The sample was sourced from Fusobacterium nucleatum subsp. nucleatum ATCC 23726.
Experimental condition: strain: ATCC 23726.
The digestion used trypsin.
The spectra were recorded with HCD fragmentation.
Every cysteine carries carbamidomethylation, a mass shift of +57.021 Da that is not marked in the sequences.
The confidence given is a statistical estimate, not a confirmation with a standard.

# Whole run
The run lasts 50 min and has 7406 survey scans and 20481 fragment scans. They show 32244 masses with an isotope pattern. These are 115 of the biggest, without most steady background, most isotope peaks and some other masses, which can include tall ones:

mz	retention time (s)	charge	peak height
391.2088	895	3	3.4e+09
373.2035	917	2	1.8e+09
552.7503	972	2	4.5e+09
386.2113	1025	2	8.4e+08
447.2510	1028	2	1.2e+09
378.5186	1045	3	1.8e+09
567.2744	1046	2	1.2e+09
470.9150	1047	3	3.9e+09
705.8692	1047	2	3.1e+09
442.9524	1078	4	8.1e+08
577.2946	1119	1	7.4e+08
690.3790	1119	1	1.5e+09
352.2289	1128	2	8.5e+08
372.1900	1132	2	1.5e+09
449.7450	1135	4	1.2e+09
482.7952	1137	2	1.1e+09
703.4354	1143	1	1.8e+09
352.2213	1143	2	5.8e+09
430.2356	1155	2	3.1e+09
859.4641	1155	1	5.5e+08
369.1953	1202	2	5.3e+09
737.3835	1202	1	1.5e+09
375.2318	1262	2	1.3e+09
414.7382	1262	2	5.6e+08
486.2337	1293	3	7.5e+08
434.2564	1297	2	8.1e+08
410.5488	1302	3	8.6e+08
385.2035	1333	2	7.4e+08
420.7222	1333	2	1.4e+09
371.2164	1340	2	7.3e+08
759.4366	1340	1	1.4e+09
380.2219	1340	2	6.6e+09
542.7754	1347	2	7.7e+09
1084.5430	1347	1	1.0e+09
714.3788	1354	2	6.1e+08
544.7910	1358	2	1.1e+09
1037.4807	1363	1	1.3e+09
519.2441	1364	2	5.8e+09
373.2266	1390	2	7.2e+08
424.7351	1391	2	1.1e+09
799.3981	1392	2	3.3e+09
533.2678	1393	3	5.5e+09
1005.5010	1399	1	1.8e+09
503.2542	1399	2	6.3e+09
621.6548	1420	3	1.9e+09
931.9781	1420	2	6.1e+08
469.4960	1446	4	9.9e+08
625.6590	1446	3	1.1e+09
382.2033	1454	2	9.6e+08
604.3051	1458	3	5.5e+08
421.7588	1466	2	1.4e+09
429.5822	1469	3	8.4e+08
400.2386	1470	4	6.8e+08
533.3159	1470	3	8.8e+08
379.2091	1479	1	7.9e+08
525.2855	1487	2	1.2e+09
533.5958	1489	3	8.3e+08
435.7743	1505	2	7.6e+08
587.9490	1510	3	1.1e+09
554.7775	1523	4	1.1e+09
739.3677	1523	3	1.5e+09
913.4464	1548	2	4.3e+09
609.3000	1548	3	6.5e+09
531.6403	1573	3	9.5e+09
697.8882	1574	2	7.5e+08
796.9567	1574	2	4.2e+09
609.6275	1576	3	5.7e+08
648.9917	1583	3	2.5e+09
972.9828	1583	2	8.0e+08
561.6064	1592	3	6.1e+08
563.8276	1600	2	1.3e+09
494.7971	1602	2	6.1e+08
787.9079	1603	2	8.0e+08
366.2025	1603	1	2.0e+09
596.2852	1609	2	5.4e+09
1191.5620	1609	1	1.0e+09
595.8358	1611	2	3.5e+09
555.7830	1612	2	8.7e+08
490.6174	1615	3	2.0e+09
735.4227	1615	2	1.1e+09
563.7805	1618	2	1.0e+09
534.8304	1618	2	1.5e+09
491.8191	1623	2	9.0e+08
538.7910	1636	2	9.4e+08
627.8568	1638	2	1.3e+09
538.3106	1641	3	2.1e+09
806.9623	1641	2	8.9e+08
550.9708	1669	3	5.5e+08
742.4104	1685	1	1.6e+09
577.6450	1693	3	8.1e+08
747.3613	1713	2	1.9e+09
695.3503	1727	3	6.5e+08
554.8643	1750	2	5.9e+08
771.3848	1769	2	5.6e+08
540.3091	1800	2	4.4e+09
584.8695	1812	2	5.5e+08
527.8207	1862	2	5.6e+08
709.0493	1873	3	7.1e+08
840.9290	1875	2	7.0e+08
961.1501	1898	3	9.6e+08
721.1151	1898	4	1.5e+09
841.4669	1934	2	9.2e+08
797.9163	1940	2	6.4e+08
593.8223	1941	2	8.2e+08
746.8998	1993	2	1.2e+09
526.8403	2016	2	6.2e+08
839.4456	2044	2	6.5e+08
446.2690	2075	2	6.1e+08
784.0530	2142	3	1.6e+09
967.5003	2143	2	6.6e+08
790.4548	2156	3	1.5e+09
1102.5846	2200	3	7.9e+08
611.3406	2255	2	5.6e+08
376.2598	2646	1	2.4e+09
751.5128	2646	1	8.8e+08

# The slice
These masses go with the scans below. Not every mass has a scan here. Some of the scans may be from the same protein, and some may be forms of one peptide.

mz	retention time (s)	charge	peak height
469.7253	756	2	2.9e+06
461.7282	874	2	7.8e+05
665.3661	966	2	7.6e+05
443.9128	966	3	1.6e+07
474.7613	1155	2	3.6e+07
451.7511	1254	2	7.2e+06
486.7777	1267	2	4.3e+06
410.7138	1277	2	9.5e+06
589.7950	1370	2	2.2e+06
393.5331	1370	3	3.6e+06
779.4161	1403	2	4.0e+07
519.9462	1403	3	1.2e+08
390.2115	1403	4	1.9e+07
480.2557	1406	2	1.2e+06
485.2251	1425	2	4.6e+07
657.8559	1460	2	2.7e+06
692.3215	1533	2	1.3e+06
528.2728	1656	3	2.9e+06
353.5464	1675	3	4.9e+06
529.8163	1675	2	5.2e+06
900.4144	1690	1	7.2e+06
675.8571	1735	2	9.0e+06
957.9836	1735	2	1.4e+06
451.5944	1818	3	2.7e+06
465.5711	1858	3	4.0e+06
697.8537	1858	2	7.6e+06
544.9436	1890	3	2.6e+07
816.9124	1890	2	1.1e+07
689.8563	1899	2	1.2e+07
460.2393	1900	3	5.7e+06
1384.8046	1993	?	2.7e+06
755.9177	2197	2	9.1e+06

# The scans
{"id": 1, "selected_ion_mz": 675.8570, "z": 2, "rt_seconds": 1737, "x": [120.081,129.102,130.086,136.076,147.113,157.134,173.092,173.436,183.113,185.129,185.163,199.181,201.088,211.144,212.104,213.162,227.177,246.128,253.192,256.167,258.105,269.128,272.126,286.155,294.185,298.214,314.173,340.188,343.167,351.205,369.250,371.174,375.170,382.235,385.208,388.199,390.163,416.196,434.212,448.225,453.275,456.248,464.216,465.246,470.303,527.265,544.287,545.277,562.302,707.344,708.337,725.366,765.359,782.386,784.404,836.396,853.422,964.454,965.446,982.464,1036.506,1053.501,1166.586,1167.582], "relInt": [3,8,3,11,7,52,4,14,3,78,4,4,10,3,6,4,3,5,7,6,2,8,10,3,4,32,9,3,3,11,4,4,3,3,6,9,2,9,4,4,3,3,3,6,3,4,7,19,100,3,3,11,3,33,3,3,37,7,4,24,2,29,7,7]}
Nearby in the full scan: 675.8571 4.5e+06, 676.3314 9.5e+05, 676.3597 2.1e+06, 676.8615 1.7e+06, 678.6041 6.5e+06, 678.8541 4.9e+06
What it could be:
* ALLAEAGYPNGFK - secure, 99%
Identified fragments: 120.081 = immonium F; 129.102 = y1-H2O; 130.086 = y1-NH3; 136.076 = immonium Y; 147.113 = y1; 157.134 = a2; 173.092 = internal AE-CO; 185.129 = b2; 199.181 = internal LL-CO; 201.088 = internal AE; 212.104 = internal PN; 227.177 = internal LL; 272.126 = internal AEA; 294.185 = y2; 298.214 = b3; 314.173 = internal LAE; 351.205 = y3; 369.250 = b4; 375.170 = internal YPN; 385.208 = internal LAEA; 416.196 = internal PNGF; 448.225 = y4-NH3; 465.246 = y4; 545.277 = y5-NH3; 562.302 = y5; 708.337 = y6-NH3; 725.366 = y6; 765.359 = y7-NH3; 782.386 = y7; 836.396 = y8-NH3; 853.422 = y8; 964.454 = y9-H2O; 965.446 = y9-NH3; 982.464 = y9; 1053.501 = y10; 1166.586 = y11; 1167.582 = y11 iso1

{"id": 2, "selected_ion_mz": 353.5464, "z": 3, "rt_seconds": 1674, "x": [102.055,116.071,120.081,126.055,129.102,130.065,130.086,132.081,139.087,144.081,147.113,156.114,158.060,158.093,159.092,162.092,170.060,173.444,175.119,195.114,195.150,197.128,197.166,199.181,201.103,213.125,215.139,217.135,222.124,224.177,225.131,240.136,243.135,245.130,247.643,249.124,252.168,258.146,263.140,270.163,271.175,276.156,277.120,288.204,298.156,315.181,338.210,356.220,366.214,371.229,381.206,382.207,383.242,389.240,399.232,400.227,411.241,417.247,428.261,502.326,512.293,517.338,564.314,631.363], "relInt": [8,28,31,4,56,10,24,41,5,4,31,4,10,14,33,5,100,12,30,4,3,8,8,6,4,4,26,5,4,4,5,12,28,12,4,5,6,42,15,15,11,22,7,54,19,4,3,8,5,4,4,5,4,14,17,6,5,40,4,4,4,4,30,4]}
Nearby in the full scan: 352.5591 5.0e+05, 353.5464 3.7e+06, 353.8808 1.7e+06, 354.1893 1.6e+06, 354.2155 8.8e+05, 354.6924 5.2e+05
What it could be:
* WKIEIIEK - secure, 99%
Identified fragments: 102.055 = immonium E; 129.102 = y1-H2O; 130.086 = y1-NH3; 147.113 = y1; 158.093 = b2++; 159.092 = immonium W; 258.146 = y2-H2O; 276.156 = y2; 298.156 = b2-NH3; 315.181 = b2; 356.220 = internal IEI; 371.229 = y3-H2O; 383.242 = b6-H2O++; 389.240 = y3; 411.241 = b3-NH3; 428.261 = b3; 502.326 = y4; 631.363 = y5

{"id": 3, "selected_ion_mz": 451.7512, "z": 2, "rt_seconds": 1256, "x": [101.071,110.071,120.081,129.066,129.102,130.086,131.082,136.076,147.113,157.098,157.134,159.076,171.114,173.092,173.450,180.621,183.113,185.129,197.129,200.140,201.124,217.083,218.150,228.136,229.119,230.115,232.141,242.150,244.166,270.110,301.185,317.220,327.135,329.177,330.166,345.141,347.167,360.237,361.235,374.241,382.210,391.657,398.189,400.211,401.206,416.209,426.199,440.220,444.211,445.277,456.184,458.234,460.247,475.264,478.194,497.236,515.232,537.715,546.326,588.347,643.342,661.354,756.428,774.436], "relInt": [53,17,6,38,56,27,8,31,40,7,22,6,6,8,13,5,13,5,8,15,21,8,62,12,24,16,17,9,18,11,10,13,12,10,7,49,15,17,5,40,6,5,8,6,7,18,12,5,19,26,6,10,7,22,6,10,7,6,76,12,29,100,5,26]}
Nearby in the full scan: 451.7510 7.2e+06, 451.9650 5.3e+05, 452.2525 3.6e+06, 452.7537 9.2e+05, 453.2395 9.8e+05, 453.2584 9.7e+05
What it could be:
* GALDTAGVAK - secure, 99%
Identified fragments: 101.071 = a2; 129.066 = b2; 129.102 = y1-H2O; 130.086 = y1-NH3; 147.113 = y1; 157.098 = internal GV; 157.134 = internal AL-CO; 171.114 = internal VA; 173.092 = internal TA; 185.129 = internal AL; 200.140 = y2-H2O; 201.124 = y2-NH3; 217.083 = internal DT; 218.150 = y2; 228.136 = internal AGV; 229.119 = internal LD; 230.115 = internal TAG; 242.150 = b3; 317.220 = y3; 330.166 = internal LDT; 345.141 = internal DTAG; 374.241 = y4; 401.206 = internal ALDT; 440.220 = b5-H2O; 445.277 = y5; 546.326 = y6; 643.342 = y7-H2O; 661.354 = y7; 756.428 = y8-H2O; 774.436 = y8

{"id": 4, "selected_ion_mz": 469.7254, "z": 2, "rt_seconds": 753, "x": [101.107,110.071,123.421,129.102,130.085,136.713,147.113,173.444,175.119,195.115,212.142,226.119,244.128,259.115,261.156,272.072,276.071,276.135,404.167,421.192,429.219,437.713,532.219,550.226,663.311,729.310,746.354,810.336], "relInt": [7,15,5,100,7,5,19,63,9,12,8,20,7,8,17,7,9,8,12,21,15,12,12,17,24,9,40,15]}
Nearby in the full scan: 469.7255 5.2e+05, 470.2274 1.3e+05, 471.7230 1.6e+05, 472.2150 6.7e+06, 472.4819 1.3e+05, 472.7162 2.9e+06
What it could be:
* KM(+15.99)IECNK - secure, 99%
Identified fragments: 101.107 = a1; 129.102 = y1-H2O; 130.085 = y1-NH3; 147.113 = y1; 244.128 = y2-NH3; 259.115 = b2-NH3; 261.156 = y2; 276.135 = b2; 404.167 = y3-NH3; 421.192 = y3; 532.219 = y4-H2O; 550.226 = y4; 663.311 = y5; 810.336 = y6

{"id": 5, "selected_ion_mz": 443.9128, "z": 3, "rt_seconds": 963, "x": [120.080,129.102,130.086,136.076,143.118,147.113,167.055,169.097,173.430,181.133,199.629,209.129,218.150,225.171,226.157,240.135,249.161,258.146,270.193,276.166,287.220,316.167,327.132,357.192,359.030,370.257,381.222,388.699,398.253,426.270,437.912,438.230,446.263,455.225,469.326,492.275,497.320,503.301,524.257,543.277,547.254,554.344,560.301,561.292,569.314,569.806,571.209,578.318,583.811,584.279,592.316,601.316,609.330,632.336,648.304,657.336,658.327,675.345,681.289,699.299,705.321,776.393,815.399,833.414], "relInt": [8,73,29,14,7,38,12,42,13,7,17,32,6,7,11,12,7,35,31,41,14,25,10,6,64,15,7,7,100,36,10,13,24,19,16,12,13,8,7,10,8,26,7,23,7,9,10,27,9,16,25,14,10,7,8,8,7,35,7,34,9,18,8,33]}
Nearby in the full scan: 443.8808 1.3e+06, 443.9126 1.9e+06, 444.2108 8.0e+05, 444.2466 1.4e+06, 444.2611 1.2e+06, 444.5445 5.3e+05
What it could be:
* RLQVGTGDRAEK - secure, 99%
Identified fragments: 129.102 = y1-H2O; 130.086 = y1-NH3; 147.113 = y1; 199.629 = b3++; 249.161 = b4++; 258.146 = y2-H2O; 270.193 = b2; 357.192 = internal RAE; 370.257 = a3; 381.222 = b3-NH3; 388.699 = y7++; 398.253 = b3; 437.912 = parent-H2O+++; 469.326 = a4; 492.275 = b9++; 497.320 = b4; 554.344 = b5; 578.318 = y11-H2O++; 592.316 = b11++; 657.336 = y6-H2O; 675.345 = y6; 776.393 = y7; 815.399 = y8-H2O; 833.414 = y8

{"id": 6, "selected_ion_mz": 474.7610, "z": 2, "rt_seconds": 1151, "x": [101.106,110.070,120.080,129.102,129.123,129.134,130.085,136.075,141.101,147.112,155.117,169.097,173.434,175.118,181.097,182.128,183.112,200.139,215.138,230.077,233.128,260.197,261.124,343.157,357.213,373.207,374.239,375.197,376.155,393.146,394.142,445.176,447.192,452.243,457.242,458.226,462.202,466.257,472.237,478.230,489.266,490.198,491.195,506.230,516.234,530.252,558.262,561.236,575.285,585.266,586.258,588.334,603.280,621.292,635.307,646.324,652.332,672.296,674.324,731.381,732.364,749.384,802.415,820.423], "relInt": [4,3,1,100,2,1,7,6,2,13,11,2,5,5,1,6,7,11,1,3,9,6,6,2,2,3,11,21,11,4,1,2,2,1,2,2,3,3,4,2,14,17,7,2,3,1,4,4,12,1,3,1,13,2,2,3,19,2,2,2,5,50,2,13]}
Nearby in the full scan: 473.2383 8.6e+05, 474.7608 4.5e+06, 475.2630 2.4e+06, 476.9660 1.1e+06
What it could be:
* KAPYDNLK - secure, 99%
Identified fragments: 101.106 = a1; 129.102 = y1-H2O; 130.085 = y1-NH3; 136.075 = immonium Y; 141.101 = internal AP-CO; 147.112 = y1; 169.097 = internal AP; 182.128 = b2-H2O; 183.112 = b2-NH3; 200.139 = b2; 230.077 = internal DN; 233.128 = internal PY-CO; 260.197 = y2; 261.124 = internal PY; 357.213 = y3-NH3; 374.239 = y3; 375.197 = y6++; 472.237 = y4-NH3; 489.266 = y4; 490.198 = internal PYDN; 558.262 = b5-NH3; 575.285 = b5; 603.280 = internal PYDNL; 635.307 = y5-NH3; 652.332 = y5; 672.296 = b6-NH3; 731.381 = y6-H2O; 732.364 = y6-NH3; 749.384 = y6; 802.415 = b7; 820.423 = y7

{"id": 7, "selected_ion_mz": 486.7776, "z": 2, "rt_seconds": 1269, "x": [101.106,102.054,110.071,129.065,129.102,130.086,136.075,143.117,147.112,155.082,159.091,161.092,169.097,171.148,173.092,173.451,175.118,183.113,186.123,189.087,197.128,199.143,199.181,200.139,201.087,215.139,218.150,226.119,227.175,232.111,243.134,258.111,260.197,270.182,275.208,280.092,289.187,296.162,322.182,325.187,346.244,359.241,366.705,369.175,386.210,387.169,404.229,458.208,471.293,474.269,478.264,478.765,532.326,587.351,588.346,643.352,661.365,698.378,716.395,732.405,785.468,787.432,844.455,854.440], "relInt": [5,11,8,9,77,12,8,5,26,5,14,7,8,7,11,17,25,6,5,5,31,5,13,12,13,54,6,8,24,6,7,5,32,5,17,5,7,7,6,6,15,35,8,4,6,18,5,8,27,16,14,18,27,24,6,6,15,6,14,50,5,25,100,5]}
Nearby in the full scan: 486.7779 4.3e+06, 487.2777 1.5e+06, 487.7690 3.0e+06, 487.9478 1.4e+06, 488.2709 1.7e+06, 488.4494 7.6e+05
What it could be:
* KGAEIDALR - secure, 99%
Identified fragments: 101.106 = a1; 102.054 = immonium E; 169.097 = b2-NH3; 175.118 = y1; 186.123 = b2; 258.111 = internal GAE; 359.241 = y3; 369.175 = b4-NH3; 474.269 = y4; 478.264 = parent-NH3++; 587.351 = y5; 698.378 = y6-H2O; 716.395 = y6; 787.432 = y7; 844.455 = y8

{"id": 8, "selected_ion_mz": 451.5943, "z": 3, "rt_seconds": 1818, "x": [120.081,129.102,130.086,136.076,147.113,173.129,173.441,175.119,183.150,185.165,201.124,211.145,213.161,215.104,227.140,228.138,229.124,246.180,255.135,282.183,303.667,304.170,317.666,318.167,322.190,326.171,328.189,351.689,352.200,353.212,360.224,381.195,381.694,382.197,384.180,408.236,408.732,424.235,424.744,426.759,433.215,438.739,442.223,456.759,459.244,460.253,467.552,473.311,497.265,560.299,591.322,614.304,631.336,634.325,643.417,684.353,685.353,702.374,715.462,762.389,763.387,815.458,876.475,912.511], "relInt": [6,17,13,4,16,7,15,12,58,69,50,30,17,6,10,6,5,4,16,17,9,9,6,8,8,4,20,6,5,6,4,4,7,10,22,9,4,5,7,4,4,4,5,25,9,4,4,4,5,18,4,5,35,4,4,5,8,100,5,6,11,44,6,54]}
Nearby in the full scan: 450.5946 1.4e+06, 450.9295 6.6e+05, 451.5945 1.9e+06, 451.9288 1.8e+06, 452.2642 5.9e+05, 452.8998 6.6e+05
What it could be:
* LVDIPLAATHFR - secure, 99%
Identified fragments: 120.081 = immonium F; 175.119 = y1; 183.150 = internal IP-CO; 185.165 = a2; 211.145 = internal IP; 213.161 = b2; 215.104 = internal VD; 282.183 = internal PLA; 322.190 = y2; 326.171 = internal DIP; 328.189 = b3; 351.689 = y6++; 408.236 = y7++; 442.223 = y3-NH3; 456.759 = y8++; 560.299 = y4; 614.304 = y5-NH3; 631.336 = y5; 685.353 = y6-NH3; 702.374 = y6; 815.458 = y7; 912.511 = y8

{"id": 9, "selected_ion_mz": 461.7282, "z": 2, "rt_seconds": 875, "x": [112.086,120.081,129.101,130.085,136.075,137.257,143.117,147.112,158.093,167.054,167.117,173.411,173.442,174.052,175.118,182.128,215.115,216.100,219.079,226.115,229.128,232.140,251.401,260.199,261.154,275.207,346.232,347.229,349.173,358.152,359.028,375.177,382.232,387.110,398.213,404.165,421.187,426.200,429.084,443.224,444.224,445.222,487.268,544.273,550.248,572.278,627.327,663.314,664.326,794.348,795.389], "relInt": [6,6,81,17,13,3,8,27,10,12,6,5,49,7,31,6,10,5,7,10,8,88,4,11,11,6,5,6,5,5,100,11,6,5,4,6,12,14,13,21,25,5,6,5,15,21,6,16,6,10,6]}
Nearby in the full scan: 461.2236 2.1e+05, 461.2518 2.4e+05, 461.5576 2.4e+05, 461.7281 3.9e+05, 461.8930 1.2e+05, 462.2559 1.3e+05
Relative to scan 4, this peptide measures about 15.99 Da lighter. Recurring here: scan 4's y1, y2, y3 and y5. Moved by the same mass: that scan's y6 to 794.348.
What it could be:
* KMIECNK - probable, 90%
Identified fragments: 129.101 = y1-H2O; 130.085 = y1-NH3; 147.112 = y1; 261.154 = y2; 421.187 = y3; 663.314 = y5; 794.348 = y6

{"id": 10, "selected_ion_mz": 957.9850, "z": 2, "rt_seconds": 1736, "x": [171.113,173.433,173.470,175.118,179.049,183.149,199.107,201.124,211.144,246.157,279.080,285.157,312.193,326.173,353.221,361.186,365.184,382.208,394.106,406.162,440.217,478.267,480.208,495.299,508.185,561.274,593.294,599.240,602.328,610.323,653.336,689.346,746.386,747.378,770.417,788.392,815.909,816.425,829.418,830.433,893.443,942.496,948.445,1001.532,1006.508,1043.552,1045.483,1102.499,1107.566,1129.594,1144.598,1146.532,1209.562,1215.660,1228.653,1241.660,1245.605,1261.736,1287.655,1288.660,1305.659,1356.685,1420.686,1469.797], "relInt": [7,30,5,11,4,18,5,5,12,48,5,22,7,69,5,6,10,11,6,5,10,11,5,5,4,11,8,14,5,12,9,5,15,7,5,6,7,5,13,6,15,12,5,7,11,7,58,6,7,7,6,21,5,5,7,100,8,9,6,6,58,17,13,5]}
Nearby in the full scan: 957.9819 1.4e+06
What it could be:
* IGNPLDPTTIM(+15.99)GSQIDAR - secure, 99%
Identified fragments: 171.113 = b2; 175.118 = y1; 246.157 = y2; 285.157 = b3; 326.173 = internal PLD; 361.186 = y3; 365.184 = b4-NH3; 382.208 = b4; 440.217 = internal NPLD; 478.267 = b5-NH3; 495.299 = b5; 593.294 = b6-NH3; 602.328 = y5; 610.323 = b6; 653.336 = y12++; 689.346 = y6; 746.386 = y7; 815.909 = y15++; 829.418 = y8-CH4SO; 1006.508 = y9; 1043.552 = y10-CH4SO; 1107.566 = y10; 1144.598 = y11-CH4SO; 1209.562 = b12-NH3; 1241.660 = y12-CH4SO; 1287.655 = y12-H2O; 1288.660 = y12-H2O iso1; 1305.659 = y12; 1356.685 = y13-CH4SO; 1420.686 = y13

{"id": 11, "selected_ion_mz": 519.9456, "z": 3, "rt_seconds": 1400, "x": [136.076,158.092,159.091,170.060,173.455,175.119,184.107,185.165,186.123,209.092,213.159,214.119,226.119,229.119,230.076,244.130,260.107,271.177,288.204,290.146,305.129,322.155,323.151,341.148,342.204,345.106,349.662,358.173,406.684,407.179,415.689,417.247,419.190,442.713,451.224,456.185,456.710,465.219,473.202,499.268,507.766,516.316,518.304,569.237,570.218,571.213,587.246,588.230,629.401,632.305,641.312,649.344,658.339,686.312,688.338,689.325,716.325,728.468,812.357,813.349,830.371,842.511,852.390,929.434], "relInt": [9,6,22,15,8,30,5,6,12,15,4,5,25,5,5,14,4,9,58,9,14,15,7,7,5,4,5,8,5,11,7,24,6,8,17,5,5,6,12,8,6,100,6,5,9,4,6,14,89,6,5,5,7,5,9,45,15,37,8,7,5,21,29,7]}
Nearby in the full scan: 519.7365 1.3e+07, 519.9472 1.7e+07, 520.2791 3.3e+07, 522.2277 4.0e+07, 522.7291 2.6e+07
What it could be:
* DKNDDKNVIVEIR - secure, 99%
Identified fragments: 158.092 = y1-NH3; 175.119 = y1; 185.165 = internal VI-CO; 186.123 = internal NV-CO; 213.159 = internal VI; 214.119 = internal NV; 226.119 = b2-H2O; 229.119 = internal VE; 230.076 = internal ND; 244.130 = b2; 271.177 = y2-NH3; 288.204 = y2; 341.148 = b3-NH3; 342.204 = internal IVE; 345.106 = internal NDD; 349.662 = b6-H2O++; 358.173 = b3; 406.684 = b7-H2O++; 415.689 = b7++; 417.247 = y3; 456.710 = b8-NH3++; 465.219 = b8++; 473.202 = b4; 516.316 = y4; 570.218 = b5-H2O; 588.230 = b5; 629.401 = y5; 649.344 = y11-NH3++; 716.325 = b6; 728.468 = y6; 812.357 = b7-H2O; 830.371 = b7; 842.511 = y7; 929.434 = b8

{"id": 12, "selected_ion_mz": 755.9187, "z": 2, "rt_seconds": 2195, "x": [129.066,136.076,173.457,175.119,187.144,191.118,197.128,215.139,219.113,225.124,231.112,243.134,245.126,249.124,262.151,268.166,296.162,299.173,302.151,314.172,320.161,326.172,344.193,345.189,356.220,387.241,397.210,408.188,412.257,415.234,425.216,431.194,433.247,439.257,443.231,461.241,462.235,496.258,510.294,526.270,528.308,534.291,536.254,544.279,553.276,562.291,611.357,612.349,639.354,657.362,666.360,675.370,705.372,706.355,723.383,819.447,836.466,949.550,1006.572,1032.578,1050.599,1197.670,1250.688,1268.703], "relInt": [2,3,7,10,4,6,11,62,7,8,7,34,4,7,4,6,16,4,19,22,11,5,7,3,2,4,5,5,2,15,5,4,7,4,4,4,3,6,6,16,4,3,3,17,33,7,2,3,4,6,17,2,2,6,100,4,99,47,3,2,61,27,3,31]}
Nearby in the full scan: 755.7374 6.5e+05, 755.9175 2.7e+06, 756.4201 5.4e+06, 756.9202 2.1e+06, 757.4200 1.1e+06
What it could be:
* EIAFTIIGLGAYSR - secure, 99%
Identified fragments: 129.066 = internal GA; 136.076 = immonium Y; 175.119 = y1; 191.118 = internal AF-CO; 215.139 = a2; 219.113 = internal AF; 225.124 = b2-H2O; 231.112 = internal FT-H2O; 243.134 = b2; 245.126 = y2-NH3; 249.124 = internal FT; 262.151 = y2; 296.162 = b3-H2O; 299.173 = internal GLGA; 302.151 = internal AFT-H2O; 314.172 = b3; 320.161 = internal AFT; 408.188 = y3-NH3; 425.216 = y3; 433.247 = a4; 443.231 = b4-H2O; 461.241 = b4; 496.258 = y4; 534.291 = a5; 536.254 = y5-NH3; 544.279 = b5-H2O; 553.276 = y5; 562.291 = b5; 657.362 = b6-H2O; 666.360 = y6; 675.370 = b6; 705.372 = y7-H2O; 706.355 = y7-NH3; 723.383 = y7; 819.447 = y8-NH3; 836.466 = y8; 949.550 = y9; 1032.578 = y10-H2O; 1050.599 = y10; 1197.670 = y11; 1250.688 = y12-H2O; 1268.703 = y12

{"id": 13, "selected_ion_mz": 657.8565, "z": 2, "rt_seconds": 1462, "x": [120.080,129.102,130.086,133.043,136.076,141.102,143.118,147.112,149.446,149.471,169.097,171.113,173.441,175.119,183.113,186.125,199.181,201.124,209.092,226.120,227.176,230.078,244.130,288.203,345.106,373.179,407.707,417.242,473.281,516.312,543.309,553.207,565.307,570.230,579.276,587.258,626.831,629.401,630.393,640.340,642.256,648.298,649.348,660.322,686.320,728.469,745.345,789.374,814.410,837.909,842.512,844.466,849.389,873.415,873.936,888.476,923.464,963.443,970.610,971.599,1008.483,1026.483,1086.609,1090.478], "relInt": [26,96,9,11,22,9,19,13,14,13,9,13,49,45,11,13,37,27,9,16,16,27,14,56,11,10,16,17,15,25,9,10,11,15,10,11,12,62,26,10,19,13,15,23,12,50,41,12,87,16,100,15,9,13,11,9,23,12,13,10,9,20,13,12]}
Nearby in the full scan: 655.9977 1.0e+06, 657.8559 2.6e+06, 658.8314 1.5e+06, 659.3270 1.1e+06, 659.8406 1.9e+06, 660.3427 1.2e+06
Against scan 11, the neutral mass is about 243.12 Da lighter. Recurring here: scan 11's y1, y2, y3, y4, y5, y6 and y7. Shifted by that mass: that scan's b5 to 345.106 (b3 here), b8 to 686.320 (b6 here).
What it could be:
* NDDKNVIVEIR - secure, 99%
Identified fragments: 175.119 = y1; 230.078 = b2; 288.203 = y2; 345.106 = b3; 417.242 = y3; 516.312 = y4; 629.401 = y5; 649.348 = parent-NH3++; 686.320 = b6; 728.469 = y6; 842.512 = y7; 970.610 = y8

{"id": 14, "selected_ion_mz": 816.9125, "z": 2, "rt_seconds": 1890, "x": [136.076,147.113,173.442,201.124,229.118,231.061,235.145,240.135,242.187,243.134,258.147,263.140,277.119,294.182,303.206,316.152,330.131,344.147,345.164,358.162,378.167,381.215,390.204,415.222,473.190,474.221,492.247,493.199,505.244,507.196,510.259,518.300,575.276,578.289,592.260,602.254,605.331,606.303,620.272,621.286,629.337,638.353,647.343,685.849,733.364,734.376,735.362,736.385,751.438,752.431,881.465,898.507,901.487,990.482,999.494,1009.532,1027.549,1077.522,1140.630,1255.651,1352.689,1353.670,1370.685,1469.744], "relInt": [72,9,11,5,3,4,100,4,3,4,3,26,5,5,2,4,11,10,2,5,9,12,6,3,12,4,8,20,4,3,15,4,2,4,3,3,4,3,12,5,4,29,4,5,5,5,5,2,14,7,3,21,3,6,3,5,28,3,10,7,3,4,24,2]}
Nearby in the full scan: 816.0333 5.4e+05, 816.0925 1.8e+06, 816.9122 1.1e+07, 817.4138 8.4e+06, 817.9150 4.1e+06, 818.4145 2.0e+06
What it could be:
* YVDDIEFIKESFK - secure, 99%
Identified fragments: 136.076 = immonium Y; 147.113 = y1; 201.124 = internal DI-CO; 229.118 = internal DI; 231.061 = internal DD; 235.145 = a2; 240.135 = internal KE-H2O; 242.187 = internal IK; 243.134 = internal IE; 258.147 = internal KE; 263.140 = b2; 277.119 = internal EF; 294.182 = y2; 330.131 = internal VDD; 344.147 = internal DDI; 358.162 = internal DIE; 378.167 = b3; 381.215 = y3; 390.204 = internal IEF; 473.190 = internal DDIE; 492.247 = y4-H2O; 493.199 = b4; 510.259 = y4; 518.300 = internal EFIK; 638.353 = y5; 685.849 = y11++; 751.438 = y6; 898.507 = y7; 1009.532 = y8-H2O; 1027.549 = y8; 1140.630 = y9; 1255.651 = y10; 1352.689 = y11-H2O; 1353.670 = y11-NH3; 1370.685 = y11; 1469.744 = y12

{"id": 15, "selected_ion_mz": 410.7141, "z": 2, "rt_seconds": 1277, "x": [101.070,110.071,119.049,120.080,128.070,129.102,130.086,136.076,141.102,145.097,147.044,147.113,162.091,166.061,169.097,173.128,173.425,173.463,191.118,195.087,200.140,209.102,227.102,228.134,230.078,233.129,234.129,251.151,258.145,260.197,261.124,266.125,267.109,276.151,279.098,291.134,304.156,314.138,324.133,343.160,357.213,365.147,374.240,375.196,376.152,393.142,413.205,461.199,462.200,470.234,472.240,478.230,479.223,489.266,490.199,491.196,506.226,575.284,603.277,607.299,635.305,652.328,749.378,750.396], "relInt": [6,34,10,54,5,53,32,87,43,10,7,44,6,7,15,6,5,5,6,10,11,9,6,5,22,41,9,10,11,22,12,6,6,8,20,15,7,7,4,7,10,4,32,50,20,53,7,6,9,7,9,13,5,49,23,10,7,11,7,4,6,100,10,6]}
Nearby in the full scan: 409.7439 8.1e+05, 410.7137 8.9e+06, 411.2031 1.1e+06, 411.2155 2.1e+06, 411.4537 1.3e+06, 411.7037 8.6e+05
Against scan 6, this peptide measures about 128.09 Da lighter. Recurring here: that scan's y1, y2, y3, y4, y5, y6 and y6++.
What it could be:
* APYDNLK - secure, 99%
Identified fragments: 129.102 = y1-H2O; 130.086 = y1-NH3; 136.076 = immonium Y; 141.102 = a2; 147.113 = y1; 169.097 = b2; 200.140 = internal NL-CO; 228.134 = internal NL; 230.078 = internal DN; 233.129 = internal PY-CO; 260.197 = y2; 261.124 = internal PY; 279.098 = internal YD; 343.160 = internal DNL; 357.213 = y3-NH3; 374.240 = y3; 375.196 = y6++; 376.152 = internal PYD; 393.142 = internal YDN; 472.240 = y4-NH3; 489.266 = y4; 506.226 = internal YDNL; 603.277 = internal PYDNL; 635.305 = y5-NH3; 652.328 = y5; 749.378 = y6

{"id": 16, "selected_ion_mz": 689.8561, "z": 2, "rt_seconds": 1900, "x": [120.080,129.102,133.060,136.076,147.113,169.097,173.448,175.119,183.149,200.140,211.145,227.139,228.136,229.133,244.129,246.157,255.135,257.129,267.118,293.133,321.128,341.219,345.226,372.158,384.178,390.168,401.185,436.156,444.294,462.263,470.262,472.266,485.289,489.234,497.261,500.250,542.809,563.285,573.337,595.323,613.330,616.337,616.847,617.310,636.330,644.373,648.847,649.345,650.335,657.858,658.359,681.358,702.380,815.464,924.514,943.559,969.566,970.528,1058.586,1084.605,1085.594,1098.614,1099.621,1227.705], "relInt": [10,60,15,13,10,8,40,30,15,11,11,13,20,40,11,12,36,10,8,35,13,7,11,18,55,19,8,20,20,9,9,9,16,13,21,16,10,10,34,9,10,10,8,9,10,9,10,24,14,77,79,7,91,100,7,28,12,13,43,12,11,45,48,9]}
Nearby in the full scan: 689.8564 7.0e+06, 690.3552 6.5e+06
What it could be:
* (+42.01)-MFDKLEEVVAR - secure, 99%
Identified fragments: 120.080 = immonium F; 175.119 = y1; 229.133 = y2-NH3; 246.157 = y2; 293.133 = a2; 321.128 = b2; 345.226 = y3; 436.156 = b3; 444.294 = y4; 573.337 = y5; 702.380 = y6; 815.464 = y7; 943.559 = y8; 1058.586 = y9

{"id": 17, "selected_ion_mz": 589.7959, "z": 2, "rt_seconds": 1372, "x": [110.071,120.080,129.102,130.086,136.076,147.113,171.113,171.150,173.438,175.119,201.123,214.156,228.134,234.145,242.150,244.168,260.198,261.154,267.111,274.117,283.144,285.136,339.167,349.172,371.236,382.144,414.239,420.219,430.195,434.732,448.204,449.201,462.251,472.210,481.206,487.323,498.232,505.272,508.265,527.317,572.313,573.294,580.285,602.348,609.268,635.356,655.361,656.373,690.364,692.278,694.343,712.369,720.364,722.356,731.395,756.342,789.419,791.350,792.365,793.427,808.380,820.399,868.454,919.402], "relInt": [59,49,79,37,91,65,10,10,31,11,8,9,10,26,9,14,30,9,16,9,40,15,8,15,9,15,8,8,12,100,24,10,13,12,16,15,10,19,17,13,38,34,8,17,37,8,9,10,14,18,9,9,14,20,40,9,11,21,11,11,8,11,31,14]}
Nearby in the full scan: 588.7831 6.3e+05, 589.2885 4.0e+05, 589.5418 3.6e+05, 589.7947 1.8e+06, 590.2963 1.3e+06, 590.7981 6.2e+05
What it could be:
* YFHEDVQIK - secure, 99%
Identified fragments: 110.071 = immonium H; 120.080 = immonium F; 129.102 = y1-H2O; 130.086 = y1-NH3; 136.076 = immonium Y; 147.113 = y1; 214.156 = internal QI-CO; 228.134 = internal VQ; 242.150 = internal QI; 244.168 = y4++; 260.198 = y2; 267.111 = internal HE; 283.144 = a2; 285.136 = internal FH; 371.236 = y3-NH3; 430.195 = b3-H2O; 434.732 = y7++; 448.204 = b3; 481.206 = internal HEDV; 487.323 = y4; 508.265 = y8++; 602.348 = y5; 692.278 = b5; 731.395 = y6; 791.350 = b6; 868.454 = y7; 919.402 = b7

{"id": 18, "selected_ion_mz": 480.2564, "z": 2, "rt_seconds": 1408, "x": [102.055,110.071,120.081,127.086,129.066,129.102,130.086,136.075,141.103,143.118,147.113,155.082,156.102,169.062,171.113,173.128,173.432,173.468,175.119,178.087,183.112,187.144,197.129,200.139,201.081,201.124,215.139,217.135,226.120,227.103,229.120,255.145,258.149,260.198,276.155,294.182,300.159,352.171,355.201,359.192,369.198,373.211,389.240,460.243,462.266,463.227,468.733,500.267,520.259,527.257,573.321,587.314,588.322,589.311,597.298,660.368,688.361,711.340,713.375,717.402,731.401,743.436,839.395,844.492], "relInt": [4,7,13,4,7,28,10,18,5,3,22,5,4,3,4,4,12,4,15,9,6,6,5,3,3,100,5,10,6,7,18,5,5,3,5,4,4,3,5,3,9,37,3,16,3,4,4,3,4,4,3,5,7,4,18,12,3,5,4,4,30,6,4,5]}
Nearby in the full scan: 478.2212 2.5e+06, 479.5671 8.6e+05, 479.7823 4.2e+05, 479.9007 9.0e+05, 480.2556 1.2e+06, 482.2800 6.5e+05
What it could be:
* DIASISPEK - secure, 99%
Identified fragments: 102.055 = immonium E; 129.102 = y1-H2O; 130.086 = y1-NH3; 147.113 = y1; 201.124 = a2; 227.103 = internal PE; 229.120 = b2; 258.149 = y2-H2O; 276.155 = y2; 300.159 = b3; 355.201 = y3-H2O; 373.211 = y3; 460.243 = y4; 500.267 = b5; 573.321 = y5; 587.314 = b6; 660.368 = y6; 713.375 = y7-H2O; 731.401 = y7; 844.492 = y8

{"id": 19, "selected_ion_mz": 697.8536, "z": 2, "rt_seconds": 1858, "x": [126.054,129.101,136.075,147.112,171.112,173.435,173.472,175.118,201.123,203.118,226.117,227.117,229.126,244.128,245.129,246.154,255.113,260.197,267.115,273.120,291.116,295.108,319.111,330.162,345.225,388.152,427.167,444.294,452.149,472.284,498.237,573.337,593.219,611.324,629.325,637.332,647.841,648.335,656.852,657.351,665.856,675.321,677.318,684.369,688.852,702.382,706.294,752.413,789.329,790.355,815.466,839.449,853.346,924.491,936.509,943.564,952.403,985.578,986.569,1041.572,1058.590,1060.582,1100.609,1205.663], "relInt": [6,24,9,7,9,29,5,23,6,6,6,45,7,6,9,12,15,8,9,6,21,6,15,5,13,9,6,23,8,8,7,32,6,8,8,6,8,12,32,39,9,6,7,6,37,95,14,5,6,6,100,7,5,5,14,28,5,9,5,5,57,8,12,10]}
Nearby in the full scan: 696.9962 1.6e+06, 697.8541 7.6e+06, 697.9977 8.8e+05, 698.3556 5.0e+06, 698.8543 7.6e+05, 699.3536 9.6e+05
Against scan 16, the neutral mass is about 16.00 Da heavier. Shared peaks include scan 16's y2, y3, y4, y5, y6, y7, y8 and y9. Moved by the same mass: that scan's b3 to 452.149.
What it could be:
* (+42.01)-M(+15.99)FDKLEEVVAR - secure, 99%
Identified fragments: 171.112 = internal VA; 175.118 = y1; 229.126 = y2-NH3; 244.128 = internal DK; 246.154 = y2; 319.111 = b2-H2O; 345.225 = y3; 388.152 = b3-CH4SO; 444.294 = y4; 452.149 = b3; 472.284 = y8++; 573.337 = y5; 665.856 = parent-CH4SO++; 675.321 = b5-H2O; 684.369 = y6-H2O; 688.852 = parent-H2O++; 702.382 = y6; 815.466 = y7; 943.564 = y8; 1041.572 = y9-NH3; 1058.590 = y9; 1205.663 = y10

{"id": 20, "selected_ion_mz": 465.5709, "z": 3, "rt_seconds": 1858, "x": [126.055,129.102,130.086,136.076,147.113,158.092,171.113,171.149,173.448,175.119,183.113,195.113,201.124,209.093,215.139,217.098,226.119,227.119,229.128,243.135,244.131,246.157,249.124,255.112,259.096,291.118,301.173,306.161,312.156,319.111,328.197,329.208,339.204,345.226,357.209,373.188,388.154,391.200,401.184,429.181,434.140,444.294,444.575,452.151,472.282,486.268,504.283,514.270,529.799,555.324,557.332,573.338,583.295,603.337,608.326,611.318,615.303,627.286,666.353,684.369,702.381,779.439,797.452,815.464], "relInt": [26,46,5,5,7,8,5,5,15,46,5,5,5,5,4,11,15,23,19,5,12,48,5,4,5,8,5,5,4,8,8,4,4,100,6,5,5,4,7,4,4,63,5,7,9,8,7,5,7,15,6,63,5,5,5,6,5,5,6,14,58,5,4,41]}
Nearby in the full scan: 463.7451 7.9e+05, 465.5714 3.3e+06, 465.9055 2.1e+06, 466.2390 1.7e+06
The same neutral mass as scan 19, in a different charge state and at about the same time. Shared peaks include that scan's y1, y2, y3, y4, y5, y6, y7 and y8++.
What it could be:
* (+42.01)-M(+15.99)FDKLEEVVAR - secure, 99%
Identified fragments: 158.092 = y1-NH3; 171.113 = internal VA; 175.119 = y1; 215.139 = internal LE-CO; 229.128 = y2-NH3; 243.135 = internal LE; 244.131 = internal DK; 246.157 = y2; 319.111 = b2-H2O; 328.197 = y3-NH3; 345.226 = y3; 388.154 = b3-CH4SO; 391.200 = internal FDK; 434.140 = b3-H2O; 444.294 = y4; 452.151 = b3; 472.282 = y8++; 504.283 = internal FDKL; 529.799 = y9++; 555.324 = y5-H2O; 573.338 = y5; 603.337 = y10++; 684.369 = y6-H2O; 702.381 = y6; 797.452 = y7-H2O; 815.464 = y7

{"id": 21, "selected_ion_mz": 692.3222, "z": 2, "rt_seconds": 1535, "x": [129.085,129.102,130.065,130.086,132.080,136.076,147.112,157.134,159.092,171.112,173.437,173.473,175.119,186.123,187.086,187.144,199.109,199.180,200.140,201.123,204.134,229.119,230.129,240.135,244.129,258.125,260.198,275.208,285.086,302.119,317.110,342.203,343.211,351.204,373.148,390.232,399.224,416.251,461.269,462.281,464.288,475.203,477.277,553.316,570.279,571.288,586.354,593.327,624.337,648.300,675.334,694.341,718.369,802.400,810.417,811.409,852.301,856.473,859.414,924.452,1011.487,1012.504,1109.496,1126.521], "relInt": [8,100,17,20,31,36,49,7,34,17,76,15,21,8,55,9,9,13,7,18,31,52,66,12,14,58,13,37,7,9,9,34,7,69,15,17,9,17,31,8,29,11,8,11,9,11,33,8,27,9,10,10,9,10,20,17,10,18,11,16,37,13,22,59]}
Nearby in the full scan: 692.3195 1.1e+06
What it could be:
* AWDSNWYADKK - secure, 99%
Identified fragments: 129.102 = y1-H2O; 130.086 = y1-NH3; 136.076 = immonium Y; 147.112 = y1; 159.092 = immonium W; 230.129 = a2; 258.125 = b2; 275.208 = y2; 317.110 = internal DSN; 373.148 = b3; 390.232 = y3; 461.269 = y4; 624.337 = y5; 648.300 = y10-NH3++; 810.417 = y6; 924.452 = y7; 1011.487 = y8; 1109.496 = y9-NH3; 1126.521 = y9

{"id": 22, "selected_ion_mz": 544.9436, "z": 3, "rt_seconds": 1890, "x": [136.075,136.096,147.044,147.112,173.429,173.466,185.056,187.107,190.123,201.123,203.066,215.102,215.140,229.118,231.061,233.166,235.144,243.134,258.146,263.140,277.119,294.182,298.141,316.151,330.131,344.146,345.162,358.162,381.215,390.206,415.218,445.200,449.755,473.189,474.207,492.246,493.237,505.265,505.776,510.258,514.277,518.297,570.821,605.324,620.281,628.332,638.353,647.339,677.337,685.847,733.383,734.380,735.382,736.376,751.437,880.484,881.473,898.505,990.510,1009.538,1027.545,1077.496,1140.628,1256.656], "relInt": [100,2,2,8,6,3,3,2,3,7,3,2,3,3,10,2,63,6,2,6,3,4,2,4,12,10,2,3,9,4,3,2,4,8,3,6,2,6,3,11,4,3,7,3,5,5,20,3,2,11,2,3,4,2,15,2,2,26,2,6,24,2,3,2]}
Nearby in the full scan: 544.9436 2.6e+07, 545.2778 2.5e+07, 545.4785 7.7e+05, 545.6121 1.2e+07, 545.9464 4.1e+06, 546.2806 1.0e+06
Same neutral mass as scan 14, in a different charge state and at about the same time. Recurring here: that scan's y3, y4, y5, y6, y7, y8, y9 and y11++.
What it could be:
* YVDDIEFIKESFK - secure, 99%
Identified fragments: 136.075 = immonium Y; 147.112 = y1; 187.107 = internal VD-CO; 201.123 = internal DI-CO; 203.066 = internal DD-CO; 215.102 = internal VD; 215.140 = internal IE-CO; 229.118 = internal DI; 231.061 = internal DD; 235.144 = a2; 243.134 = internal IE; 258.146 = internal KE; 263.140 = b2; 277.119 = internal EF; 294.182 = y2; 330.131 = internal VDD; 344.146 = internal DDI; 358.162 = internal DIE; 381.215 = y3; 390.206 = internal IEF; 449.755 = y7++; 473.189 = internal DDIE; 492.246 = y4-H2O; 510.258 = y4; 514.277 = y8++; 518.297 = internal EFIK; 570.821 = y9++; 628.332 = y10++; 638.353 = y5; 677.337 = y11-NH3++; 685.847 = y11++; 735.382 = y12++; 751.437 = y6; 881.473 = y7-NH3; 898.505 = y7; 1009.538 = y8-H2O; 1027.545 = y8; 1140.628 = y9

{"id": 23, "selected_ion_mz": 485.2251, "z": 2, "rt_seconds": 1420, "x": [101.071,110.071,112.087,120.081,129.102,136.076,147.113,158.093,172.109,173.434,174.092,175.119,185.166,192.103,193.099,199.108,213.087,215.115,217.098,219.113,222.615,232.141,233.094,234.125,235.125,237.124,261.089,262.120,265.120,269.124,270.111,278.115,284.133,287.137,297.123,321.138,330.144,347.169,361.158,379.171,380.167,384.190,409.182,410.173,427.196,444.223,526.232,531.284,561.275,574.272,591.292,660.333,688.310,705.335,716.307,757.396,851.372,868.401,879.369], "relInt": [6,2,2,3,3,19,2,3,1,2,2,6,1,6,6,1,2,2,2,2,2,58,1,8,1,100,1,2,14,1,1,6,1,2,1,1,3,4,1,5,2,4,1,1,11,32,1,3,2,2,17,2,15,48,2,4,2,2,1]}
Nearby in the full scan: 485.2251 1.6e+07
What it could be:
* TYNFPDGR - secure, 99%
Identified fragments: 112.087 = immonium R-NH3; 120.081 = immonium F; 136.076 = immonium Y; 158.093 = y1-NH3; 175.119 = y1; 213.087 = internal PD; 215.115 = y2-NH3; 222.615 = y4++; 232.141 = y2; 234.125 = internal NF-CO; 237.124 = a2; 262.120 = internal NF; 265.120 = b2; 270.111 = internal PDG; 278.115 = internal YN; 330.144 = y3-NH3; 347.169 = y3; 427.196 = y4-NH3; 444.223 = y4; 526.232 = b4; 591.292 = y5; 688.310 = y6-NH3; 705.335 = y6; 851.372 = y7-NH3; 868.401 = y7

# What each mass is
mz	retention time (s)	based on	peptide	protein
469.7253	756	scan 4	KM(+15.99)IECNK	prfA
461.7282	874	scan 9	KMIECNK	prfA
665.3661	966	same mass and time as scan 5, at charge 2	RLQVGTGDRAEK	prfA
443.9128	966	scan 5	RLQVGTGDRAEK	prfA
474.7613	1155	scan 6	KAPYDNLK	oppA3
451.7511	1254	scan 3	GALDTAGVAK	rpsL
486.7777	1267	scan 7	KGAEIDALR	rpsC
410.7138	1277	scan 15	APYDNLK	oppA3
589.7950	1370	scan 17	YFHEDVQIK	rpsC
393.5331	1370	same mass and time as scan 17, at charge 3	YFHEDVQIK	rpsC
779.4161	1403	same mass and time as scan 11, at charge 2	DKNDDKNVIVEIR	prfA
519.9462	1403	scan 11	DKNDDKNVIVEIR	prfA
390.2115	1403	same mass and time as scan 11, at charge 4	DKNDDKNVIVEIR	prfA
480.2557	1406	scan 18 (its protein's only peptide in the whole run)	DIASISPEK	trxB (rests on one peptide)
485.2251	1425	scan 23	TYNFPDGR	prfA
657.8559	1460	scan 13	NDDKNVIVEIR	prfA
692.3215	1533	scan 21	AWDSNWYADKK	rpsC
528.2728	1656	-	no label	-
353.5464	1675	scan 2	WKIEIIEK	prfA
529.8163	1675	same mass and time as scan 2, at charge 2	WKIEIIEK	prfA
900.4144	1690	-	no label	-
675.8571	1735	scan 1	ALLAEAGYPNGFK	oppA3
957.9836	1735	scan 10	IGNPLDPTTIM(+15.99)GSQIDAR	aldA
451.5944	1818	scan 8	LVDIPLAATHFR	aldA
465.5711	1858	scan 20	(+42.01)-M(+15.99)FDKLEEVVAR	prfA
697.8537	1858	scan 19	(+42.01)-M(+15.99)FDKLEEVVAR	prfA
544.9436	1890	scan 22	YVDDIEFIKESFK	prfA
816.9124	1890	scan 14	YVDDIEFIKESFK	prfA
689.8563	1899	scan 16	(+42.01)-MFDKLEEVVAR	prfA
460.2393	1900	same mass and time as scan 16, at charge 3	(+42.01)-MFDKLEEVVAR	prfA
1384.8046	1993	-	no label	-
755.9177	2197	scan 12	EIAFTIIGLGAYSR	prfA

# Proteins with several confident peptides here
- Scans 1, 6 and 15: 3 peptides of ABC transporter, substrate-binding protein, family 5 (oppA3, D5RBV3). These scans cover residues 282-289 and 341-353 of its 511 residues.
- Scans 2, 4, 5, 9, 11, 12, 13, 14, 16, 19, 20, 22 and 23: 9 peptides of Peptide chain release factor 1 (prfA, Q8R5W0). These scans cover residues 9-19, 38-44, 62-74, 111-123, 151-158, 168-181, 302-313 and 316-323 of its 365 residues.
- Scans 7, 17 and 21: 3 peptides of Small ribosomal subunit protein uS3 (rpsC, Q8RIG1). These scans cover residues 17-27, 32-40 and 81-89 of its 219 residues.
- Scans 8 and 10: 2 peptides of Aldehyde dehydrogenase (NAD) family protein (aldA, D5RD92). These scans cover residues 105-116 and 315-332 of its 491 residues.